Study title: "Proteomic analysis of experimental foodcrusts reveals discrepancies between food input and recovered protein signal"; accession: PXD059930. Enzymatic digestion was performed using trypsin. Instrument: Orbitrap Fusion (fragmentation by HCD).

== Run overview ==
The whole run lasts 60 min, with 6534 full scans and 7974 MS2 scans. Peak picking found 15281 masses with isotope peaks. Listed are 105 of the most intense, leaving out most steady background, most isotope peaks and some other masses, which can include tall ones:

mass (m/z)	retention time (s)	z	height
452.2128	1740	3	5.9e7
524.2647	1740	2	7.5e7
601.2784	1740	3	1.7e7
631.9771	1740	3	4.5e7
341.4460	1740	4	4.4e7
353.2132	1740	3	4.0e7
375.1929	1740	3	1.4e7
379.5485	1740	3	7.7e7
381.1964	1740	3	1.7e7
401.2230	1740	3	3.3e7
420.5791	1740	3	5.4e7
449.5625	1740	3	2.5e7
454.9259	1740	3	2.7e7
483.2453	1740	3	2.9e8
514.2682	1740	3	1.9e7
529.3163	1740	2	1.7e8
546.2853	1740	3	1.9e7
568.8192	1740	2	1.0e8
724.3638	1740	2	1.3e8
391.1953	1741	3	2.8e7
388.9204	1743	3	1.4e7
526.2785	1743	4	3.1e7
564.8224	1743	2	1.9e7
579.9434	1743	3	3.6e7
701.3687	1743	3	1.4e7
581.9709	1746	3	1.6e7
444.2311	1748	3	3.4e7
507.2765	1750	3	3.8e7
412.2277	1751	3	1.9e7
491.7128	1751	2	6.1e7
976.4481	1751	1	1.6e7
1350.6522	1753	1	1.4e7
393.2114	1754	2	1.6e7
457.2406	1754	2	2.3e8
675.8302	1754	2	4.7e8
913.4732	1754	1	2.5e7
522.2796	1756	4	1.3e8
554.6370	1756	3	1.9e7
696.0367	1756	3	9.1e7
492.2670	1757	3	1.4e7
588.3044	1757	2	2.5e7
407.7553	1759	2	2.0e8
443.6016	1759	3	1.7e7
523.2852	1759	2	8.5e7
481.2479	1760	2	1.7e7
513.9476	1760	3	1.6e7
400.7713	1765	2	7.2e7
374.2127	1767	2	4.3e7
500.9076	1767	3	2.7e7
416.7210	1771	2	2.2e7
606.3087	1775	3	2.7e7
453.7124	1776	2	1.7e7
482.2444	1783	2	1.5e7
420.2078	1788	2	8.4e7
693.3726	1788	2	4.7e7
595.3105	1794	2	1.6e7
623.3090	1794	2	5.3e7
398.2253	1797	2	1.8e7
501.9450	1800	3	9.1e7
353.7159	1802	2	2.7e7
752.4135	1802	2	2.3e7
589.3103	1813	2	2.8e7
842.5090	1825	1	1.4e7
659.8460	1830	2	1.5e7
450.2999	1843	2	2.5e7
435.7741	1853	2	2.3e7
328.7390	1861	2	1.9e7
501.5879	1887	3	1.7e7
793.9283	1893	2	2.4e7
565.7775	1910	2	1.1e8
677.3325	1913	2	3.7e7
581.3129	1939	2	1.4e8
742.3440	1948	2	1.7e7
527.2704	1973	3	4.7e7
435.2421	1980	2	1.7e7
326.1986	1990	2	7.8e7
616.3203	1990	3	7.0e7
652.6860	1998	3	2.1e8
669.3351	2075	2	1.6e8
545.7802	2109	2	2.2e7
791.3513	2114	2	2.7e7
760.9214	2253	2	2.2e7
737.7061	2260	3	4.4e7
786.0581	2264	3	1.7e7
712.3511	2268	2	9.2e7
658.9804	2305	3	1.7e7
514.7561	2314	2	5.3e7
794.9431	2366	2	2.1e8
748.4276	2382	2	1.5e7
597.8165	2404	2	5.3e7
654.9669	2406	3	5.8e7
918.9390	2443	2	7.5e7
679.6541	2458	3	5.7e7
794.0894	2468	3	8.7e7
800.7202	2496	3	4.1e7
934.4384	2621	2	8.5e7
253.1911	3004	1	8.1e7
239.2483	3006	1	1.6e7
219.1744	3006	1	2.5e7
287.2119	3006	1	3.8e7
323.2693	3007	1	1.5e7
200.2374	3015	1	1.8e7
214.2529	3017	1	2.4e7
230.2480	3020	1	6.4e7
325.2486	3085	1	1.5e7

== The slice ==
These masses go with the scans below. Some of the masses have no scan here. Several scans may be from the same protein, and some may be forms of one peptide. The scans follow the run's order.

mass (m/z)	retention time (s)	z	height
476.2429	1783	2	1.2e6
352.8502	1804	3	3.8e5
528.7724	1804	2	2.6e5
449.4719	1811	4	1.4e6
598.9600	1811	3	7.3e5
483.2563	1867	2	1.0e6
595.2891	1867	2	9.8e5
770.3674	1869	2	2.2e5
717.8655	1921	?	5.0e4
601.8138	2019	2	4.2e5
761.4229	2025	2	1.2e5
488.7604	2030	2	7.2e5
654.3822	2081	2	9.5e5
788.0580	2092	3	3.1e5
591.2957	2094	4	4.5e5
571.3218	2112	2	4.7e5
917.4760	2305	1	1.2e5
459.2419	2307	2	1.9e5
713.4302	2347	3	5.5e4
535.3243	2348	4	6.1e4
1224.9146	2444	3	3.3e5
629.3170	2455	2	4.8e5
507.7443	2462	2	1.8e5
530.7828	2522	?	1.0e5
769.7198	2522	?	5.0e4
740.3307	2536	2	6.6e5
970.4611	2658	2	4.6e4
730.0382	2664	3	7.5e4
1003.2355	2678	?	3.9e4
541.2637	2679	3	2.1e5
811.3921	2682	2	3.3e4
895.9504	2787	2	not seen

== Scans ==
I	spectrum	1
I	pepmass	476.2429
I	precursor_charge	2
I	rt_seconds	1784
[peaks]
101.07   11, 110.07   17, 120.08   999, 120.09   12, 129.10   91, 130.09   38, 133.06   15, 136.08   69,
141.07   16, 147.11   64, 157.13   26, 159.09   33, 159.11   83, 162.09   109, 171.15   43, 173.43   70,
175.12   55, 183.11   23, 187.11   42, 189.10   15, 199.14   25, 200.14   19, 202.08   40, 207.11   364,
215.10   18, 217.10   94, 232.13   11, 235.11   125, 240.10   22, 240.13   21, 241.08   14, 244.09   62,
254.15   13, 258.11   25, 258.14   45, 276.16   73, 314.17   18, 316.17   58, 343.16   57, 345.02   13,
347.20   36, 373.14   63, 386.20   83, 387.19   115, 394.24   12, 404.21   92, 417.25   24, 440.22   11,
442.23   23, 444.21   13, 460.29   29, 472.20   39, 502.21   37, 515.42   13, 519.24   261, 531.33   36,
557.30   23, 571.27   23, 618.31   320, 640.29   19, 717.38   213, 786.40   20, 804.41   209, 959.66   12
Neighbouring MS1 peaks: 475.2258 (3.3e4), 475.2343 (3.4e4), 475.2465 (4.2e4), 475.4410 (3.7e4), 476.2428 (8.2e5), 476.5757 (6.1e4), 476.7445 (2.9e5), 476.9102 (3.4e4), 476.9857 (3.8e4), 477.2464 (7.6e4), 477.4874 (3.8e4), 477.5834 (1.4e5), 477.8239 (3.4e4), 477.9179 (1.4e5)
Interpretation: FSVVDQEK
Est. probability: 99%
Source protein: Beta-enolase (ENO3, B5DGQ7, Salmo salar)
What each peak is: imm. F 120.08 | a2 207.11 | y5 618.31 | y4 519.24 | y6 717.38 | y7 804.41 | b2 235.11 | y3-NH3 387.19 | b2-H2O 217.10 | y3 404.21 | y1-H2O 129.10 | int SV-CO 159.11 | y3-H2O 386.20 | y2 276.16 | y1 147.11 | int DQE 373.14 | int DQ 244.09 | b3-H2O 316.17 | int VDQ 343.16 | y2-H2O 258.14 | int VV-CO 171.15 | int SV 187.11 | int VDQE 472.20 | y1-NH3 130.09 | y4-NH3 502.21 | int VV 199.14 | int QE 258.11 | int VVDQ 442.23 | int QE-H2O 240.10 | y7-H2O 786.40 | int VVD 314.17 | int VD 215.10 | imm. Q 101.07

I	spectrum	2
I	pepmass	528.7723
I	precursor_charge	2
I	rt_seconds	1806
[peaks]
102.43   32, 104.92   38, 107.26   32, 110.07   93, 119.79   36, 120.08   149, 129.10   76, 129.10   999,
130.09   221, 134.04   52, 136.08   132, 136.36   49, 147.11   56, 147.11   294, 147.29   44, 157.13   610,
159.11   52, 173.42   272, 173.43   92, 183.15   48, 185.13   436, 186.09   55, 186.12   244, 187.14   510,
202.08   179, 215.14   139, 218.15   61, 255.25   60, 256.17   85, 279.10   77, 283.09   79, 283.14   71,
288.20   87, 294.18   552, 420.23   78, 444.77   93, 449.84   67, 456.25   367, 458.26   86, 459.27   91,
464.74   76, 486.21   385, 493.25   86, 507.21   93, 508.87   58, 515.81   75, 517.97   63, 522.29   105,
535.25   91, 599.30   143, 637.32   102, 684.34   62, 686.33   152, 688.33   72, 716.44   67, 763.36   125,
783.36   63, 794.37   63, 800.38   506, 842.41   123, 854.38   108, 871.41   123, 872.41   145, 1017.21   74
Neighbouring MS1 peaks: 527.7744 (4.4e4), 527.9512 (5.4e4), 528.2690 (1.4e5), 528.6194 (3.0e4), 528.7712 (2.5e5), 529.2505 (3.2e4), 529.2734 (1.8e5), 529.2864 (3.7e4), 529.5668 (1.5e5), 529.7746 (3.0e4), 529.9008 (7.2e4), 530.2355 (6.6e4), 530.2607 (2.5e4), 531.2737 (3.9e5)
Interpretation: AGKYDLDFK
Est. probability: 99%
Source protein: Beta-enolase (ENO3, B5DGQ7, Salmo salar)
What each peak is: y1-H2O 129.10 | y2 294.18 | y6 800.38 | y1 147.11 | y1-NH3 130.09 | imm. F 120.08 | imm. Y 136.08 | b7 763.36 | y4 522.29 | y5 637.32 | int YDLD 507.21 | b5 535.25 | y8++ 493.25 | b4 420.23 | y7++ 464.74 | y6-NH3 783.36

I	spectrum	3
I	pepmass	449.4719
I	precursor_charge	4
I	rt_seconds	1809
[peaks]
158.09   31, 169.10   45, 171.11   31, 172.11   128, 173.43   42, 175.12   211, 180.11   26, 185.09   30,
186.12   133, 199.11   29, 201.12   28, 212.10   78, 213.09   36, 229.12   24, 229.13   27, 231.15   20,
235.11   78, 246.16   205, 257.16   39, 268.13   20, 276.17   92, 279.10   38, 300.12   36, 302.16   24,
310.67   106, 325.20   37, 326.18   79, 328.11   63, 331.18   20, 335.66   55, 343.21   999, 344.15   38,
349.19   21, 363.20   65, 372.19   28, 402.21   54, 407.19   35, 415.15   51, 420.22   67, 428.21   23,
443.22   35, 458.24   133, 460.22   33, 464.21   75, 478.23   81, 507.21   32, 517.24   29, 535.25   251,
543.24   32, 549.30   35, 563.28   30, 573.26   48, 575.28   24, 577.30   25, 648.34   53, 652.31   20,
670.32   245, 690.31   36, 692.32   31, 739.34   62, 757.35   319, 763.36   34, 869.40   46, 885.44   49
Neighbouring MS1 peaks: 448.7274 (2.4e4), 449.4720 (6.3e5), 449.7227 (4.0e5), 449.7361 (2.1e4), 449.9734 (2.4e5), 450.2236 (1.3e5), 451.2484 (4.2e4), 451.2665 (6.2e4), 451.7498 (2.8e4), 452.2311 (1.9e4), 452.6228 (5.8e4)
Relative to scan 2, this peptide measures about 738.33 Da heavier. The peaks in common include that scan's b4, b5 and b7. Shifted by that mass: scan 2's y1 to 885.44 (y8 here).
Interpretation: AGKYDLDFKSPDDPAR
Est. probability: 99%
Source protein: Beta-enolase (ENO3, B5DGQ7, Salmo salar)
What each peak is: y3 343.21 | y7 757.35 | b5 535.25 | y6 670.32 | y1 175.12 | y2 246.16 | int GK 186.12 | y4 458.24 | y3++ 172.11 | int FK 276.17 | int DFKS 478.23 | y3-NH3 326.18 | int GKYD 464.21 | b4 420.22 | int FKS 363.20 | int PDD 328.11 | y7-H2O 739.34 | y6++ 335.66 | b4-H2O 402.21 | b6 648.34 | int SPDD 415.15 | y8 885.44 | y5 573.26 | int PA 169.10 | b3 257.16 | int YD 279.10 | int DLD 344.15 | y3-H2O 325.20 | int PD 213.09 | int SPD 300.12 | int KYD 407.19 | y8++ 443.22 | b7 763.36 | int YDLD 507.21 | y1-NH3 158.09 | b10++ 563.28 | int SP 185.09 | b14+++ 517.24 | int DL-CO 201.12 | y2-NH3 229.13 | int DL 229.12 | y15+++ 575.28 | int KSPD 428.21 | int GKY 349.19 | y6-H2O 652.31 | b5++ 268.13

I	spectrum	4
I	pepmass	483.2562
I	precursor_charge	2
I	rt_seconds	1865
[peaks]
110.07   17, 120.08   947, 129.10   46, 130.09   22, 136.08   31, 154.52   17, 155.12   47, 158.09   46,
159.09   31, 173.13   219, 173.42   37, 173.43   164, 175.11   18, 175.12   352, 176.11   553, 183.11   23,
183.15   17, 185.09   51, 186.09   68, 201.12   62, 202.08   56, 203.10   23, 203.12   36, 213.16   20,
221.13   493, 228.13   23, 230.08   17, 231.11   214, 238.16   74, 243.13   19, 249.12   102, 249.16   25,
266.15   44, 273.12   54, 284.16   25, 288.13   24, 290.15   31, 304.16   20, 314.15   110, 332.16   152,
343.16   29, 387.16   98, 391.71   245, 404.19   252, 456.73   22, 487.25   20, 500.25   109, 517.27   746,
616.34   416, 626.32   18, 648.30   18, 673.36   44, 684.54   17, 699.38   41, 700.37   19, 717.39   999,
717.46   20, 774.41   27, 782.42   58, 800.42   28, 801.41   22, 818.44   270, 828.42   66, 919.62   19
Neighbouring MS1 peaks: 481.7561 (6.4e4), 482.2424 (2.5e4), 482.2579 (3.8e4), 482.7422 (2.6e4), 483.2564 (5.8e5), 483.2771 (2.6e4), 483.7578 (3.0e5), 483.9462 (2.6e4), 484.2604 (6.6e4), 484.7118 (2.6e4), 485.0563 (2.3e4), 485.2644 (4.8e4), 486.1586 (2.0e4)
Interpretation: FTTVLNDR
Est. probability: 99%
Source protein: Myosin binding protein H-like isoform X1 (LOC100194559, A0ABM3DQ81, Salmo salar)
What each peak is: y6 717.39 | imm. F 120.08 | y4 517.27 | a2 221.13 | y5 616.34 | y1 175.12 | y7 818.44 | y3 404.19 | int TV-CO 173.13 | b2-H2O 231.11 | b3-H2O 332.16 | y4-NH3 500.25 | b2 249.12 | y3-NH3 387.16 | int TV 201.12 | y2-NH3 273.12 | int TT-H2O 185.09 | y1-NH3 158.09 | y6-H2O 699.38 | y2 290.15 | int LND 343.16 | y7-H2O 800.42 | int LN 228.13 | int TV-H2O 183.11 | int TT 203.10 | y7-NH3 801.41 | int VL 213.16 | y6-NH3 700.37 | int TT-CO 175.11 | int ND 230.08

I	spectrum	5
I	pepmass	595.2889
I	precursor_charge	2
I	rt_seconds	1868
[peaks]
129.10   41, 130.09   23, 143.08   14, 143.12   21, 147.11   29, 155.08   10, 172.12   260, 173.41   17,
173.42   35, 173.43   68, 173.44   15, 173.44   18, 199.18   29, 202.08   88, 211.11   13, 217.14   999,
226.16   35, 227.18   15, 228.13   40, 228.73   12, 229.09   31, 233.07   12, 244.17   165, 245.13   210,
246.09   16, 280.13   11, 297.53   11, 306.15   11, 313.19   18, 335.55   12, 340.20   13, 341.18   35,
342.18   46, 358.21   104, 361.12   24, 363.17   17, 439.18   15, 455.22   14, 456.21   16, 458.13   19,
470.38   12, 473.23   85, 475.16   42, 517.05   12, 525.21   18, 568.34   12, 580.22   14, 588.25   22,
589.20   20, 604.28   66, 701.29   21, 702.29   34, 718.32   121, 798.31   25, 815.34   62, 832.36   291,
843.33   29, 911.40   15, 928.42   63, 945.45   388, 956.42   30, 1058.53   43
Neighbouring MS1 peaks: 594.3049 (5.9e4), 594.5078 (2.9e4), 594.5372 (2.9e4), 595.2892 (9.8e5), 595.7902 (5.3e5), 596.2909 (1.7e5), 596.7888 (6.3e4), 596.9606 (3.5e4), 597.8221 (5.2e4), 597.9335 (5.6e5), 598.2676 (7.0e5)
Interpretation: MILNNMDNPK
Est. probability: 99%
Source protein: Myosin binding protein H-like isoform X1 (LOC100194559, A0ABM3DQ81, Salmo salar)
What each peak is: a2 217.14 | y8 945.45 | b7 832.36 | b2 245.13 | y2 244.17 | y6 718.32 | y4 473.23 | y5 604.28 | b7-NH3 815.34 | int LNN 342.18 | y9 1058.53 | int NNMD 475.16 | y1-H2O 129.10 | int LN 228.13 | y2-H2O 226.16 | y3-NH3 341.18 | int NN 229.09 | int IL-CO 199.18 | y1 147.11 | int NMD 361.12 | y1-NH3 130.09 | y6-NH3 701.29 | y4-NH3 456.21 | int NM 246.09 | int IL 227.18 | y4-H2O 455.22 | b3-H2O 340.20

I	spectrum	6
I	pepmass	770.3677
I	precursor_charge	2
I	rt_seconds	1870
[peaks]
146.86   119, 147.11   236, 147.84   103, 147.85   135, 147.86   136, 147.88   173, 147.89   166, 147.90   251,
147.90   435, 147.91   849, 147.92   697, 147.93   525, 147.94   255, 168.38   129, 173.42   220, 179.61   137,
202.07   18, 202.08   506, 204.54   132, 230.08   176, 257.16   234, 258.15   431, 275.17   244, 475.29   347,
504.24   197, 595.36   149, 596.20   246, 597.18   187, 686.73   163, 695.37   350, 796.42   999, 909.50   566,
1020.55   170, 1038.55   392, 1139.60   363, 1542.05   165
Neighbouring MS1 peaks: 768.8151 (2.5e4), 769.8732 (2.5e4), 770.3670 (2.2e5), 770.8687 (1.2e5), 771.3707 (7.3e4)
Interpretation: DNGNTEITGYTVQK
Est. probability: 99%
Source protein: Myosin binding protein H-like isoform X1 (LOC100194559, A0ABM3DQ81, Salmo salar)
What each peak is: y7 796.42 | y8 909.50 | y2-NH3 258.15 | y9 1038.55 | y10 1139.60 | y6 695.37 | y4 475.29 | y2 275.17 | y1 147.11 | y2-H2O 257.16 | b2 230.08

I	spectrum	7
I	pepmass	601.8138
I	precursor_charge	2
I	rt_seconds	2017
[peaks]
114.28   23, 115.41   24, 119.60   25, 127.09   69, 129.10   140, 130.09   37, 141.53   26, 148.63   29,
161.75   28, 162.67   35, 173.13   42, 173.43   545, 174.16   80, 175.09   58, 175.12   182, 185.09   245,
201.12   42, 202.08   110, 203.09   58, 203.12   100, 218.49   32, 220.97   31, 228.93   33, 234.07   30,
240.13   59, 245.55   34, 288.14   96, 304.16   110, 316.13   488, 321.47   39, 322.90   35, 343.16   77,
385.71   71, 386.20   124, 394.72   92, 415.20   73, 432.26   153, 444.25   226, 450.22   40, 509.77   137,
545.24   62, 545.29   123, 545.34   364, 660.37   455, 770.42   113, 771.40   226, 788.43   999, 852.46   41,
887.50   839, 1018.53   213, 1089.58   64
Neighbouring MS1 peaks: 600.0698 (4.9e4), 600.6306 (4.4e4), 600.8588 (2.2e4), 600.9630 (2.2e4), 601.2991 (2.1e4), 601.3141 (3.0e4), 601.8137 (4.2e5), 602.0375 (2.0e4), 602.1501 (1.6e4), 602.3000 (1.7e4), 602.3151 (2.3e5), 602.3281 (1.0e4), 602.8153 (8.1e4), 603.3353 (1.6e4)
Interpretation: [Acetyl]-AAMVQDIKER
Est. probability: 99%
Source protein: Receptor expression-enhancing protein (REEP5, B9EMR3, Salmo salar)
What each peak is: y6 788.43 | y7 887.50 | b3 316.13 | y5 660.37 | y4 545.34 | b2 185.09 | y7++ 444.25 | y6-NH3 771.40 | y8 1018.53 | y1 175.12 | y3 432.26 | y8++ 509.77 | y6-NH3++ 386.20 | y9++ 545.29 | y6-H2O 770.42 | y2 304.16 | a3 288.14 | y6++ 394.72 | int VQD 343.16 | b4 415.20 | y6-H2O++ 385.71 | y9 1089.58 | int AM 203.09 | int AM-CO 175.09

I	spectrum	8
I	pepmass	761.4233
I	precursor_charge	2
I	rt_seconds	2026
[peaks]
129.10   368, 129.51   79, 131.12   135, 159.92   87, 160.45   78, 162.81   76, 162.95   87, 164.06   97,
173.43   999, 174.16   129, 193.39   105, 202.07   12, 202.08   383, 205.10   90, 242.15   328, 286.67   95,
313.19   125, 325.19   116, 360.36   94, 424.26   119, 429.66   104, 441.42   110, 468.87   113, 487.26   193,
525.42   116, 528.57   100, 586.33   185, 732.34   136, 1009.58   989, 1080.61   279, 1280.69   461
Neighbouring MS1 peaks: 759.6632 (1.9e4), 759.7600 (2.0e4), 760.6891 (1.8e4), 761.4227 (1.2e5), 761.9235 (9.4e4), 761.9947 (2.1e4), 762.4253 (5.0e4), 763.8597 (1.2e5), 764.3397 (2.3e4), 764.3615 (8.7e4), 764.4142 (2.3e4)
Interpretation: LQAEAPNIVVGTPGR
Est. probability: 90%
Source protein: RNA helicase (LOC106602896, A0A1S3RGB0, Salmo salar)
What each peak is: y10 1009.58 | y13 1280.69 | b2 242.15 | y11 1080.61 | y5 487.26 | y6 586.33 | b3 313.19 | int PNIV 424.26 | int PNI 325.19

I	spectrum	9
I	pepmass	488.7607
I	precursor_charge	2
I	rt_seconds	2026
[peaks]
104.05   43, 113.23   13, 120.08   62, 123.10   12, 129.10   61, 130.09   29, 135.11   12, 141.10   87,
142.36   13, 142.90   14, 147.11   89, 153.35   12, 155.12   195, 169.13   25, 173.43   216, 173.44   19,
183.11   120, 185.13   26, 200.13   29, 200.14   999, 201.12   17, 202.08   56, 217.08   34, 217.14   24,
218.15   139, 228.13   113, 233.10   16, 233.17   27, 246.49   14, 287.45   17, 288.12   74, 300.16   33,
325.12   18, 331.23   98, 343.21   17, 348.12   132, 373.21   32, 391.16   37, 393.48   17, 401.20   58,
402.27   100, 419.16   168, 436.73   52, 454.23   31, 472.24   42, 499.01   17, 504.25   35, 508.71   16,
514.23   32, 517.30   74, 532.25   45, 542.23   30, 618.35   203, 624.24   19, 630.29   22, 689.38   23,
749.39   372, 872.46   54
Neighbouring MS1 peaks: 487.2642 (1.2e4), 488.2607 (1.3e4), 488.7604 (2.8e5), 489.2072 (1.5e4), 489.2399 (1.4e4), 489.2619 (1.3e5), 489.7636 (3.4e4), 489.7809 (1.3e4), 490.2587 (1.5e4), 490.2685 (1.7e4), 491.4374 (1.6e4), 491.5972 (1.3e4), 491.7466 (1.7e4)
Interpretation: NIMTDALAK
Est. probability: 99%
Source protein: Receptor expression-enhancing protein (REEP5, B9EMR3, Salmo salar)
What each peak is: a2 200.14 | y7 749.39 | y6 618.35 | int MTDA 419.16 | y2 218.15 | int MTD 348.12 | b2 228.13 | y4 402.27 | y3 331.23 | y1 147.11 | int TDA 288.12 | y5 517.30 | y1-H2O 129.10 | int TDAL 401.20 | imm. M 104.05 | int TD 217.08 | int DAL 300.16 | y1-NH3 130.09 | int AL 185.13 | y2-NH3 201.12 | int MT 233.10

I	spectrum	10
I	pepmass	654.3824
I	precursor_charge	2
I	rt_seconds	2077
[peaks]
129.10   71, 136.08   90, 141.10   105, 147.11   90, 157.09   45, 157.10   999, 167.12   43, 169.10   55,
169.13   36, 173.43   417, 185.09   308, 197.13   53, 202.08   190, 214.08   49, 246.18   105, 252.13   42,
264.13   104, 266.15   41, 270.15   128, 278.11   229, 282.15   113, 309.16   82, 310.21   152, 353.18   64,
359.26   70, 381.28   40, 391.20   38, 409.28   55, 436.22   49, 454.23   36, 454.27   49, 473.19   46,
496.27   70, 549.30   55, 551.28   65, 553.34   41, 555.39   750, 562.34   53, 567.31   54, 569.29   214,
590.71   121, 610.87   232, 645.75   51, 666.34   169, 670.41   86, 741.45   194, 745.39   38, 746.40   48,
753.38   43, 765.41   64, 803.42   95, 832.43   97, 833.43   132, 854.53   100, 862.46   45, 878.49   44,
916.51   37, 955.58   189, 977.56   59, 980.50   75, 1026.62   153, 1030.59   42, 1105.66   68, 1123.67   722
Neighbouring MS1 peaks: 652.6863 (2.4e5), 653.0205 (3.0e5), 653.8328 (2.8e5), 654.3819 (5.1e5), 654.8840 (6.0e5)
Interpretation: SPPATIADPVLVK
Est. probability: 99%
Source protein: Myosin binding protein H-like isoform X1 (LOC100194559, A0ABM3DQ81, Salmo salar)
What each peak is: a2 157.10 | y5 555.39 | y11 1123.67 | b2 185.09 | y12++ 610.87 | int PATIAD 569.29 | y7 741.45 | y9 955.58 | y10 1026.62 | int PVL 310.21 | int PAT 270.15 | b3 282.15 | y2 246.18 | int PA-CO 141.10 | b3-H2O 264.13 | y8 854.53 | b9-H2O 832.43 | y1 147.11 | y6 670.41 | y1-H2O 129.10 | y3 359.26 | y11-H2O 1105.66 | b4 353.18 | int PVLV 409.28 | b6-H2O 549.30 | int PA 169.10 | b6 567.31 | int PV 197.13 | y11++ 562.34 | int PATIA 454.27 | b5-H2O 436.22 | b8 753.38 | int PAT-H2O 252.13 | int PPA 266.15 | y11-H2O++ 553.34 | b5 454.23 | int PV-CO 169.13

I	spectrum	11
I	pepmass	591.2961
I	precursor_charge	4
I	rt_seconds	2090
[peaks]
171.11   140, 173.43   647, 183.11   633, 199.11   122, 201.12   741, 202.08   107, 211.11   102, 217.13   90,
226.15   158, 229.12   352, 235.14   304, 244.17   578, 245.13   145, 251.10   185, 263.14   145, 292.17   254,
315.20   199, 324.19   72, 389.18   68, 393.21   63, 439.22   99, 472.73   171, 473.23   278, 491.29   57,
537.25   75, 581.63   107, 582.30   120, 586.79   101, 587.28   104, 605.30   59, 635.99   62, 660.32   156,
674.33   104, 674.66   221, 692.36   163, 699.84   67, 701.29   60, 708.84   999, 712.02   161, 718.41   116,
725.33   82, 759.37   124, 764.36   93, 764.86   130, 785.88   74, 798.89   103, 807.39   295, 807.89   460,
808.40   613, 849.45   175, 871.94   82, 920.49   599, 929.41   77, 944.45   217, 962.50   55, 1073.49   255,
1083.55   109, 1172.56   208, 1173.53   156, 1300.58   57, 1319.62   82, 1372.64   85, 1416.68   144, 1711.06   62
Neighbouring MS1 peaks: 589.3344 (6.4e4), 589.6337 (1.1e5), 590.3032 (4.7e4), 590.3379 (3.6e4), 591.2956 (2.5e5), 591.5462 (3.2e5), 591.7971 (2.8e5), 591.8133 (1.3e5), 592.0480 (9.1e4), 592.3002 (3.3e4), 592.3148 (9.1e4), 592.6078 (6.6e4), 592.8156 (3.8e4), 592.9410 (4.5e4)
Interpretation: EVIDYKPTPFVEHDFTEAPK
Est. probability: 99%
Source protein: Myosin binding protein H-like isoform X1 (LOC100194559, A0ABM3DQ81, Salmo salar)
What each peak is: y12++ 708.84 | a2 201.12 | y14++ isotope 808.40 | y2 244.17 | y14++ 807.89 | b2 229.12 | y7 807.39 | y9 1073.49 | int YK 292.17 | y17+++ isotope 674.66 | y8 944.45 | y10 1172.56 | y3 315.20 | y8++ 472.73 | y6 692.36 | y18+++ 712.02 | y2-H2O 226.15 | y11++ 660.32 | int PF 245.13 | y12 1416.68 | int PT-CO 171.11 | y13++ 759.37 | int PT 199.11 | y15+++ 581.63 | y10++ isotope 587.28 | y17+++ 674.33 | y14-H2O++ 798.89 | b2-H2O 211.11 | y10++ 586.79 | b4-H2O 439.22 | int PF-CO 217.13 | y15++ 871.94 | int PFVEHD 725.33 | y11 1319.62 | y9++ 537.25 | b3-H2O 324.19 | y12-H2O++ 699.84 | y16+++ 635.99
Probable co-eluting peptide: VYAMNISGLSK, 2+, precursor 591.81. Ions: b2 263.14 | y5 491.29 | y7 718.41 | y8 849.45 | y9 920.49 | y10 1083.55

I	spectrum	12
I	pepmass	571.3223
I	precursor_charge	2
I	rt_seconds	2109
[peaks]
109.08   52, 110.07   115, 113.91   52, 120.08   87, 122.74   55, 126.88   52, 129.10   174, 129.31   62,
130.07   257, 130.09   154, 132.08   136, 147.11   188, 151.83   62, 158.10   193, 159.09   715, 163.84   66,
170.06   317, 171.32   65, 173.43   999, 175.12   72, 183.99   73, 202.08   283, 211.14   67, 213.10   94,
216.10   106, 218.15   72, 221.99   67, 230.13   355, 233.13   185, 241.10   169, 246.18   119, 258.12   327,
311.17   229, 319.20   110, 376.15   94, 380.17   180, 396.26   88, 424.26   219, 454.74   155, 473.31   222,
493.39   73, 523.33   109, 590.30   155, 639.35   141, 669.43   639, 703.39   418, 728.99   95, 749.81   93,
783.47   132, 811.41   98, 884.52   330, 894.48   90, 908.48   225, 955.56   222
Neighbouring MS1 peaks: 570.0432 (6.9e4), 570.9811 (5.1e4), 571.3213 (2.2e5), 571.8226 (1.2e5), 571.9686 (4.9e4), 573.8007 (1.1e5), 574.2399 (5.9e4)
Interpretation: WATNPVNLVK
Est. probability: 99%
Source protein: Synaptophysin-like protein 1 (SYPL1, B5X1S1, Salmo salar)
What each peak is: imm. W 159.09 | y6 669.43 | a2 230.13 | y8 884.52 | b2 258.12 | int NPV 311.17 | y9 955.56 | y4 473.31 | int PVNL 424.26 | y1 147.11 | y1-H2O 129.10 | y1-NH3 130.09 | y7 783.47 | y2 246.18 | int PVNLV 523.33
Probable co-eluting peptide: GGGAHPLLVPYDTLTAK, 3+, precursor 570.65. Ions: y2 218.15 | y3 319.20 | b5 380.17 | b7 590.30 | b8 703.39 | y7 811.41 | y8 908.48

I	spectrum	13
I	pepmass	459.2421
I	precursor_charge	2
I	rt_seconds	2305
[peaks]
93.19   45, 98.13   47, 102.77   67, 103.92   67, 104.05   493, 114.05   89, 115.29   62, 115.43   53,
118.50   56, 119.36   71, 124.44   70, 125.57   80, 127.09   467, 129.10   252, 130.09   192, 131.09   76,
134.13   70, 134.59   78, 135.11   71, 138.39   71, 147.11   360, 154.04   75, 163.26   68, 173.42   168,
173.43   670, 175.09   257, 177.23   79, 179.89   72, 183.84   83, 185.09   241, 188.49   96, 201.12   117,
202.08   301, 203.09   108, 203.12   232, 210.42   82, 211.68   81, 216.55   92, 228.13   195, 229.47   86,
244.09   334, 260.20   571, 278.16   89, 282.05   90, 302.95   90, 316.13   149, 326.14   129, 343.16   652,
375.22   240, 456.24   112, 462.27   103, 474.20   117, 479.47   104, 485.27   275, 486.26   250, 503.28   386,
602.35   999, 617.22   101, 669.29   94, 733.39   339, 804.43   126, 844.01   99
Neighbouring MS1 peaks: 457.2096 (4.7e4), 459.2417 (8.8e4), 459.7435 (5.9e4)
Against scan 7, this peptide measures about 285.14 Da lighter. Recurring here: scan 7's b2 and b3. Moved by the same mass: that scan's y3 to 147.11 (y1 here), y4 to 260.20 (y2 here), y5 to 375.22 (y3 here), y6 to 503.28 (y4 here), y7 to 602.35 (y5 here).
Interpretation: [Acetyl]-AAMVQDIK
Est. probability: 99%
Source protein: Receptor expression-enhancing protein (REEP5, B9EMR3, Salmo salar)
What each peak is: y5 602.35 | int VQD 343.16 | y2 260.20 | imm. M 104.05 | y4 503.28 | y1 147.11 | y6 733.39 | int QD 244.09 | y4-H2O 485.27 | int AM-CO 175.09 | y1-H2O 129.10 | y4-NH3 486.26 | b2 185.09 | y3 375.22 | int VQ 228.13 | y1-NH3 130.09 | b3 316.13 | y7 804.43 | int MVQD 474.20 | int VQDI 456.24 | int AM 203.09 | b1 114.05

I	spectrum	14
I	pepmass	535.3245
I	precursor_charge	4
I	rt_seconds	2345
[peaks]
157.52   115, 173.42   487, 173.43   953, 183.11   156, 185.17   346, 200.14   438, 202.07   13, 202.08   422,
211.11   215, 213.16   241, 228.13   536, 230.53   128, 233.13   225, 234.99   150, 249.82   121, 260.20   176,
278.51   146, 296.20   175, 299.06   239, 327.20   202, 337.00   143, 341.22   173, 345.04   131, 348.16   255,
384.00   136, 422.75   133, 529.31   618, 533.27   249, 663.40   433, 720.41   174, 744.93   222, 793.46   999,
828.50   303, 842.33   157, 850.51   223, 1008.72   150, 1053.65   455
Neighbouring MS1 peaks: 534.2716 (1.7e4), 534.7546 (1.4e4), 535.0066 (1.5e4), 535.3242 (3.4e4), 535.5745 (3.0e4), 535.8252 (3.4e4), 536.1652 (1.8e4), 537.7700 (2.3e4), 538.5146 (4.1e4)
Interpretation: INIVIPYSGKPKPVVSWLK
Est. probability: 90%
Source protein: Myosin binding protein H-like isoform X1 (LOC100194559, A0ABM3DQ81, Salmo salar)
What each peak is: y14++ 793.46 | y14+++ 529.31 | b2 228.13 | y9 1053.65 | a2 200.14 | y12++ 663.40 | int IV-CO 185.17 | y7 828.50 | int PYS 348.16 | int PYSGK 533.27 | int IV 213.16 | y13++ 744.93 | b2-NH3 211.11 | int NIV 327.20 | y2 260.20 | int PVV 296.20 | b3 341.22

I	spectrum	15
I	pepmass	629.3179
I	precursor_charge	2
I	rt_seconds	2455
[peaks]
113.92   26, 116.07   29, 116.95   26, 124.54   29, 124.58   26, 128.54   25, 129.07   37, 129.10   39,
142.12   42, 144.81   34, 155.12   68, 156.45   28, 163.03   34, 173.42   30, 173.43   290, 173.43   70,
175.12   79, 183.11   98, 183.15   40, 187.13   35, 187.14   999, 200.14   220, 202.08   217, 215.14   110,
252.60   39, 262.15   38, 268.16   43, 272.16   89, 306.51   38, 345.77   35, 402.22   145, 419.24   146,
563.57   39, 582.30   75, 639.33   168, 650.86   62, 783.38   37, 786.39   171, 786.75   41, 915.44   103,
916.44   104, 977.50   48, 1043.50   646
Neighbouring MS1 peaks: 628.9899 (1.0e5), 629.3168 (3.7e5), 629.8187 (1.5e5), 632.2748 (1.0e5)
Interpretation: TIGAEFGYPFR
Est. probability: 99%
Source protein: Synaptophysin-like protein 1 (SYPL1, B5X1S1, Salmo salar)
What each peak is: a2 187.14 | y9 1043.50 | y6 786.39 | y5 639.33 | y3 419.24 | y3-NH3 402.22 | b2 215.14 | y7 isotope 916.44 | y7 915.44 | b3 272.16 | y1 175.12 | y4 582.30 | int GA 129.07

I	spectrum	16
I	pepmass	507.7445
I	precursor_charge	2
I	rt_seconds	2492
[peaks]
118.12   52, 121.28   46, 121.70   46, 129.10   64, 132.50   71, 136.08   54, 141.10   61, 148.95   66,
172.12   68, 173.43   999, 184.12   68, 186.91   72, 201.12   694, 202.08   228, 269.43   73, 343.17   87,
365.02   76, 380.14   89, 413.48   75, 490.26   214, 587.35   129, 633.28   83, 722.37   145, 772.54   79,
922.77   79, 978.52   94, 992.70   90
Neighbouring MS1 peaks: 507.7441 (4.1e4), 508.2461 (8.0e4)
Interpretation: unknown

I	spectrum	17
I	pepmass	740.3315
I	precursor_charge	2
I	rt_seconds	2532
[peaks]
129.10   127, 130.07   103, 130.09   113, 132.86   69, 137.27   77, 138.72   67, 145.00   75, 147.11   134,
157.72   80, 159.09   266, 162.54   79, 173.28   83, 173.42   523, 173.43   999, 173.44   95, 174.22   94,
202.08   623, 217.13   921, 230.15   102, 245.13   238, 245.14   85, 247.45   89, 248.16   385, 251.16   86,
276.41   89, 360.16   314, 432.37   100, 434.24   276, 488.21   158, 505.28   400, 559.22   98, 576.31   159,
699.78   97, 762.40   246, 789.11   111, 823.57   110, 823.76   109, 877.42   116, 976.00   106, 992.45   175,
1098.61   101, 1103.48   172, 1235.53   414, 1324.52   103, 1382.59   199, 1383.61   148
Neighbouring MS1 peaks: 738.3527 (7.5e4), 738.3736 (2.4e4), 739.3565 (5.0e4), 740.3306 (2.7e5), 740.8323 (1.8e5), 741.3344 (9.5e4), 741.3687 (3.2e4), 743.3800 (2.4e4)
Interpretation: PFDQDDWAAWTK
Est. probability: 99%
Source protein: Beta-enolase (ENO3, B5DGQ7, Salmo salar)
What each peak is: a2 217.13 | y10 1235.53 | y4 505.28 | y2 248.16 | b3 360.16 | y3 434.24 | imm. W 159.09 | y6 762.40 | b2 245.13 | y11 1382.59 | y8 992.45 | y9-NH3 1103.48 | y5 576.31 | b4 488.21 | y1 147.11 | y1-H2O 129.10 | y7 877.42 | y1-NH3 130.09 | y2-H2O 230.15

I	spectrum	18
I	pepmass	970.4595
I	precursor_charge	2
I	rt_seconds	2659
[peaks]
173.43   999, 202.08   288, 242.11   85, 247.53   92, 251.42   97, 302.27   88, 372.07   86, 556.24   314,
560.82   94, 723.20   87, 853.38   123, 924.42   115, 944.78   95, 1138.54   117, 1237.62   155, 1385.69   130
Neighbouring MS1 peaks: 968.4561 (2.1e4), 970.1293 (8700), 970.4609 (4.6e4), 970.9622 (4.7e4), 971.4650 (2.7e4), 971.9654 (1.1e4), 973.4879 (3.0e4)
Interpretation: [Acetyl]-AQDQAFVTLATNDNYAR
Est. probability: 90%
Source protein: glycogenin glucosyltransferase (glyg, A0ABM3E5U1, Salmo salar)
What each peak is: b5 556.24 | y11 1237.62 | y7 853.38 | y10 1138.54 | y8 924.42 | b2 242.11

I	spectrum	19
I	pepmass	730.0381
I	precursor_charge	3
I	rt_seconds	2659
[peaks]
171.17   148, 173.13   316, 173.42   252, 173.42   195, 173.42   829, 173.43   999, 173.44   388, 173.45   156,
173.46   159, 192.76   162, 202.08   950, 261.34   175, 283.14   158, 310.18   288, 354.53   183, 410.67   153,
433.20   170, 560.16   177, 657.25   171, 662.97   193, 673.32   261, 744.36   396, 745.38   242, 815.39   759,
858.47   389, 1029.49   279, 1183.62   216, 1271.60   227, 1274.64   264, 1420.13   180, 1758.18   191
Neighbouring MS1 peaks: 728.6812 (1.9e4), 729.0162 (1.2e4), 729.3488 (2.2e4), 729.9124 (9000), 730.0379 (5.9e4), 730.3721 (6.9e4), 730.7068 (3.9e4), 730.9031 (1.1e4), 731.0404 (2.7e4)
Interpretation: AGYPDKIIIGMDVAASEFYK
Est. probability: 90%
Source protein: Beta-enolase (ENO3, B5DGQ7, Salmo salar)
What each peak is: y7 815.39 | y6 744.36 | b8 858.47 | y2 310.18 | y9 1029.49 | b12 1274.64 | y5 673.32 | b7 745.38

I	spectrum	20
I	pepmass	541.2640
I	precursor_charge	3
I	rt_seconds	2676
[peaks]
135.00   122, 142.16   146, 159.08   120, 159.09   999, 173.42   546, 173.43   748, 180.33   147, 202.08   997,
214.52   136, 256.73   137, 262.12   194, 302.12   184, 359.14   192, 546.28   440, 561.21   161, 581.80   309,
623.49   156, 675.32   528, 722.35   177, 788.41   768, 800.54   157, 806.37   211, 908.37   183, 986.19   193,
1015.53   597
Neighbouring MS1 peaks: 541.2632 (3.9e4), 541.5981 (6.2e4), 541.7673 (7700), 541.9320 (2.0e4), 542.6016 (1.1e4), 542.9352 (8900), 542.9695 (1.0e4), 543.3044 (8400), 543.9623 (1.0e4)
Interpretation: TGDWFNILEHYAR
Est. probability: 99%
Source protein: Myosin binding protein H-like isoform X1 (LOC100194559, A0ABM3DQ81, Salmo salar)
What each peak is: imm. W 159.09 | y6 788.41 | y8 1015.53 | y5 675.32 | y4 546.28 | y9++ 581.80 | int FN 262.12 | int GDW 359.14 | int DW 302.12 | b2 159.08

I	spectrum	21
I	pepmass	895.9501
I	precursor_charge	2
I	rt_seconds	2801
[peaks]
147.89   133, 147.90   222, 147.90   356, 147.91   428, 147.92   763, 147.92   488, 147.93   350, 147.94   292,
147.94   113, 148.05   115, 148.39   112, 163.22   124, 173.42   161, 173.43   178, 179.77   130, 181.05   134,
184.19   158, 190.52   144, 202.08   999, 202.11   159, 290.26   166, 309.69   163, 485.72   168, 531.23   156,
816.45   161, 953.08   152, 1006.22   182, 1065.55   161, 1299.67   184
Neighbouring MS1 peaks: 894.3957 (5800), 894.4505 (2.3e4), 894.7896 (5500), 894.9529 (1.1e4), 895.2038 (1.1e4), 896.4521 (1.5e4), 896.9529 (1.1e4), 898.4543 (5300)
Interpretation: unidentified

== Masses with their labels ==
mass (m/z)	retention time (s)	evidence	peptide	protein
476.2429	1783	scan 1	FSVVDQEK	ENO3
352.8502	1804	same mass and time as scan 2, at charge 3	AGKYDLDFK	ENO3
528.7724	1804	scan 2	AGKYDLDFK	ENO3
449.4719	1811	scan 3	AGKYDLDFKSPDDPAR	ENO3
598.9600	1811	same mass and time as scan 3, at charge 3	AGKYDLDFKSPDDPAR	ENO3
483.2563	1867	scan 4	FTTVLNDR	Myosin binding protein H-like isoform X1 (A0ABM3DQ81)
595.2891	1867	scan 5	MILNNMDNPK	Myosin binding protein H-like isoform X1 (A0ABM3DQ81)
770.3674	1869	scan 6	DNGNTEITGYTVQK	Myosin binding protein H-like isoform X1 (A0ABM3DQ81)
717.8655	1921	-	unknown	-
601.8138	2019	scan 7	[Acetyl]-AAMVQDIKER	REEP5
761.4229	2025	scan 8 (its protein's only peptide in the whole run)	LQAEAPNIVVGTPGR	RNA helicase (A0A1S3RGB0) (rests on one peptide)
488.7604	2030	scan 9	NIMTDALAK	REEP5
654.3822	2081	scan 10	SPPATIADPVLVK	Myosin binding protein H-like isoform X1 (A0ABM3DQ81)
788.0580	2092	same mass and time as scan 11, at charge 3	EVIDYKPTPFVEHDFTEAPK	Myosin binding protein H-like isoform X1 (A0ABM3DQ81)
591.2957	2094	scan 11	EVIDYKPTPFVEHDFTEAPK	Myosin binding protein H-like isoform X1 (A0ABM3DQ81)
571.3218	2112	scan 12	WATNPVNLVK	SYPL1
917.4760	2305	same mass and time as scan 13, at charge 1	[Acetyl]-AAMVQDIK	REEP5
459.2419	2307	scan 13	[Acetyl]-AAMVQDIK	REEP5
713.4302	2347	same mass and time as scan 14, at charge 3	INIVIPYSGKPKPVVSWLK	Myosin binding protein H-like isoform X1 (A0ABM3DQ81)
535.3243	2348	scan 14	INIVIPYSGKPKPVVSWLK	Myosin binding protein H-like isoform X1 (A0ABM3DQ81)
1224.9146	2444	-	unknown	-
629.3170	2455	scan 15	TIGAEFGYPFR	SYPL1
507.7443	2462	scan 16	unknown	-
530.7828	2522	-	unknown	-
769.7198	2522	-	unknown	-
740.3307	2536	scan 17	PFDQDDWAAWTK	ENO3
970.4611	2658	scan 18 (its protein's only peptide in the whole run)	[Acetyl]-AQDQAFVTLATNDNYAR	glyg (rests on one peptide)
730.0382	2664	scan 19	AGYPDKIIIGMDVAASEFYK	ENO3
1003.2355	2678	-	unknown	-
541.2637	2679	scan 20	TGDWFNILEHYAR	Myosin binding protein H-like isoform X1 (A0ABM3DQ81)
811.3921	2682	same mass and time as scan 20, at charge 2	TGDWFNILEHYAR	Myosin binding protein H-like isoform X1 (A0ABM3DQ81)
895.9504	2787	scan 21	unknown	-

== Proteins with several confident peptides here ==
- Scans 1, 2, 3, 17 and 19: 5 peptides of Beta-enolase (ENO3, B5DGQ7, Salmo salar). These scans cover residues 82-89, 234-269 and 295-306 of its 434 residues.
- Scans 4, 5, 6, 10, 11, 14 and 20: 7 peptides of Myosin binding protein H-like isoform X1 (LOC100194559, A0ABM3DQ81, Salmo salar). These scans cover residues 195-207, 233-251, 333-346, 351-363, 405-432 and 461-470 of its 529 residues.
- Scans 7, 9 and 13: 3 peptides of Receptor expression-enhancing protein (REEP5, B9EMR3, Salmo salar). These scans cover residues 2-11 and 20-28 of its 194 residues.
- Scans 12 and 15: 2 peptides of Synaptophysin-like protein 1 (SYPL1, B5X1S1, Salmo salar). These scans cover residues 60-70 and 164-173 of its 234 residues.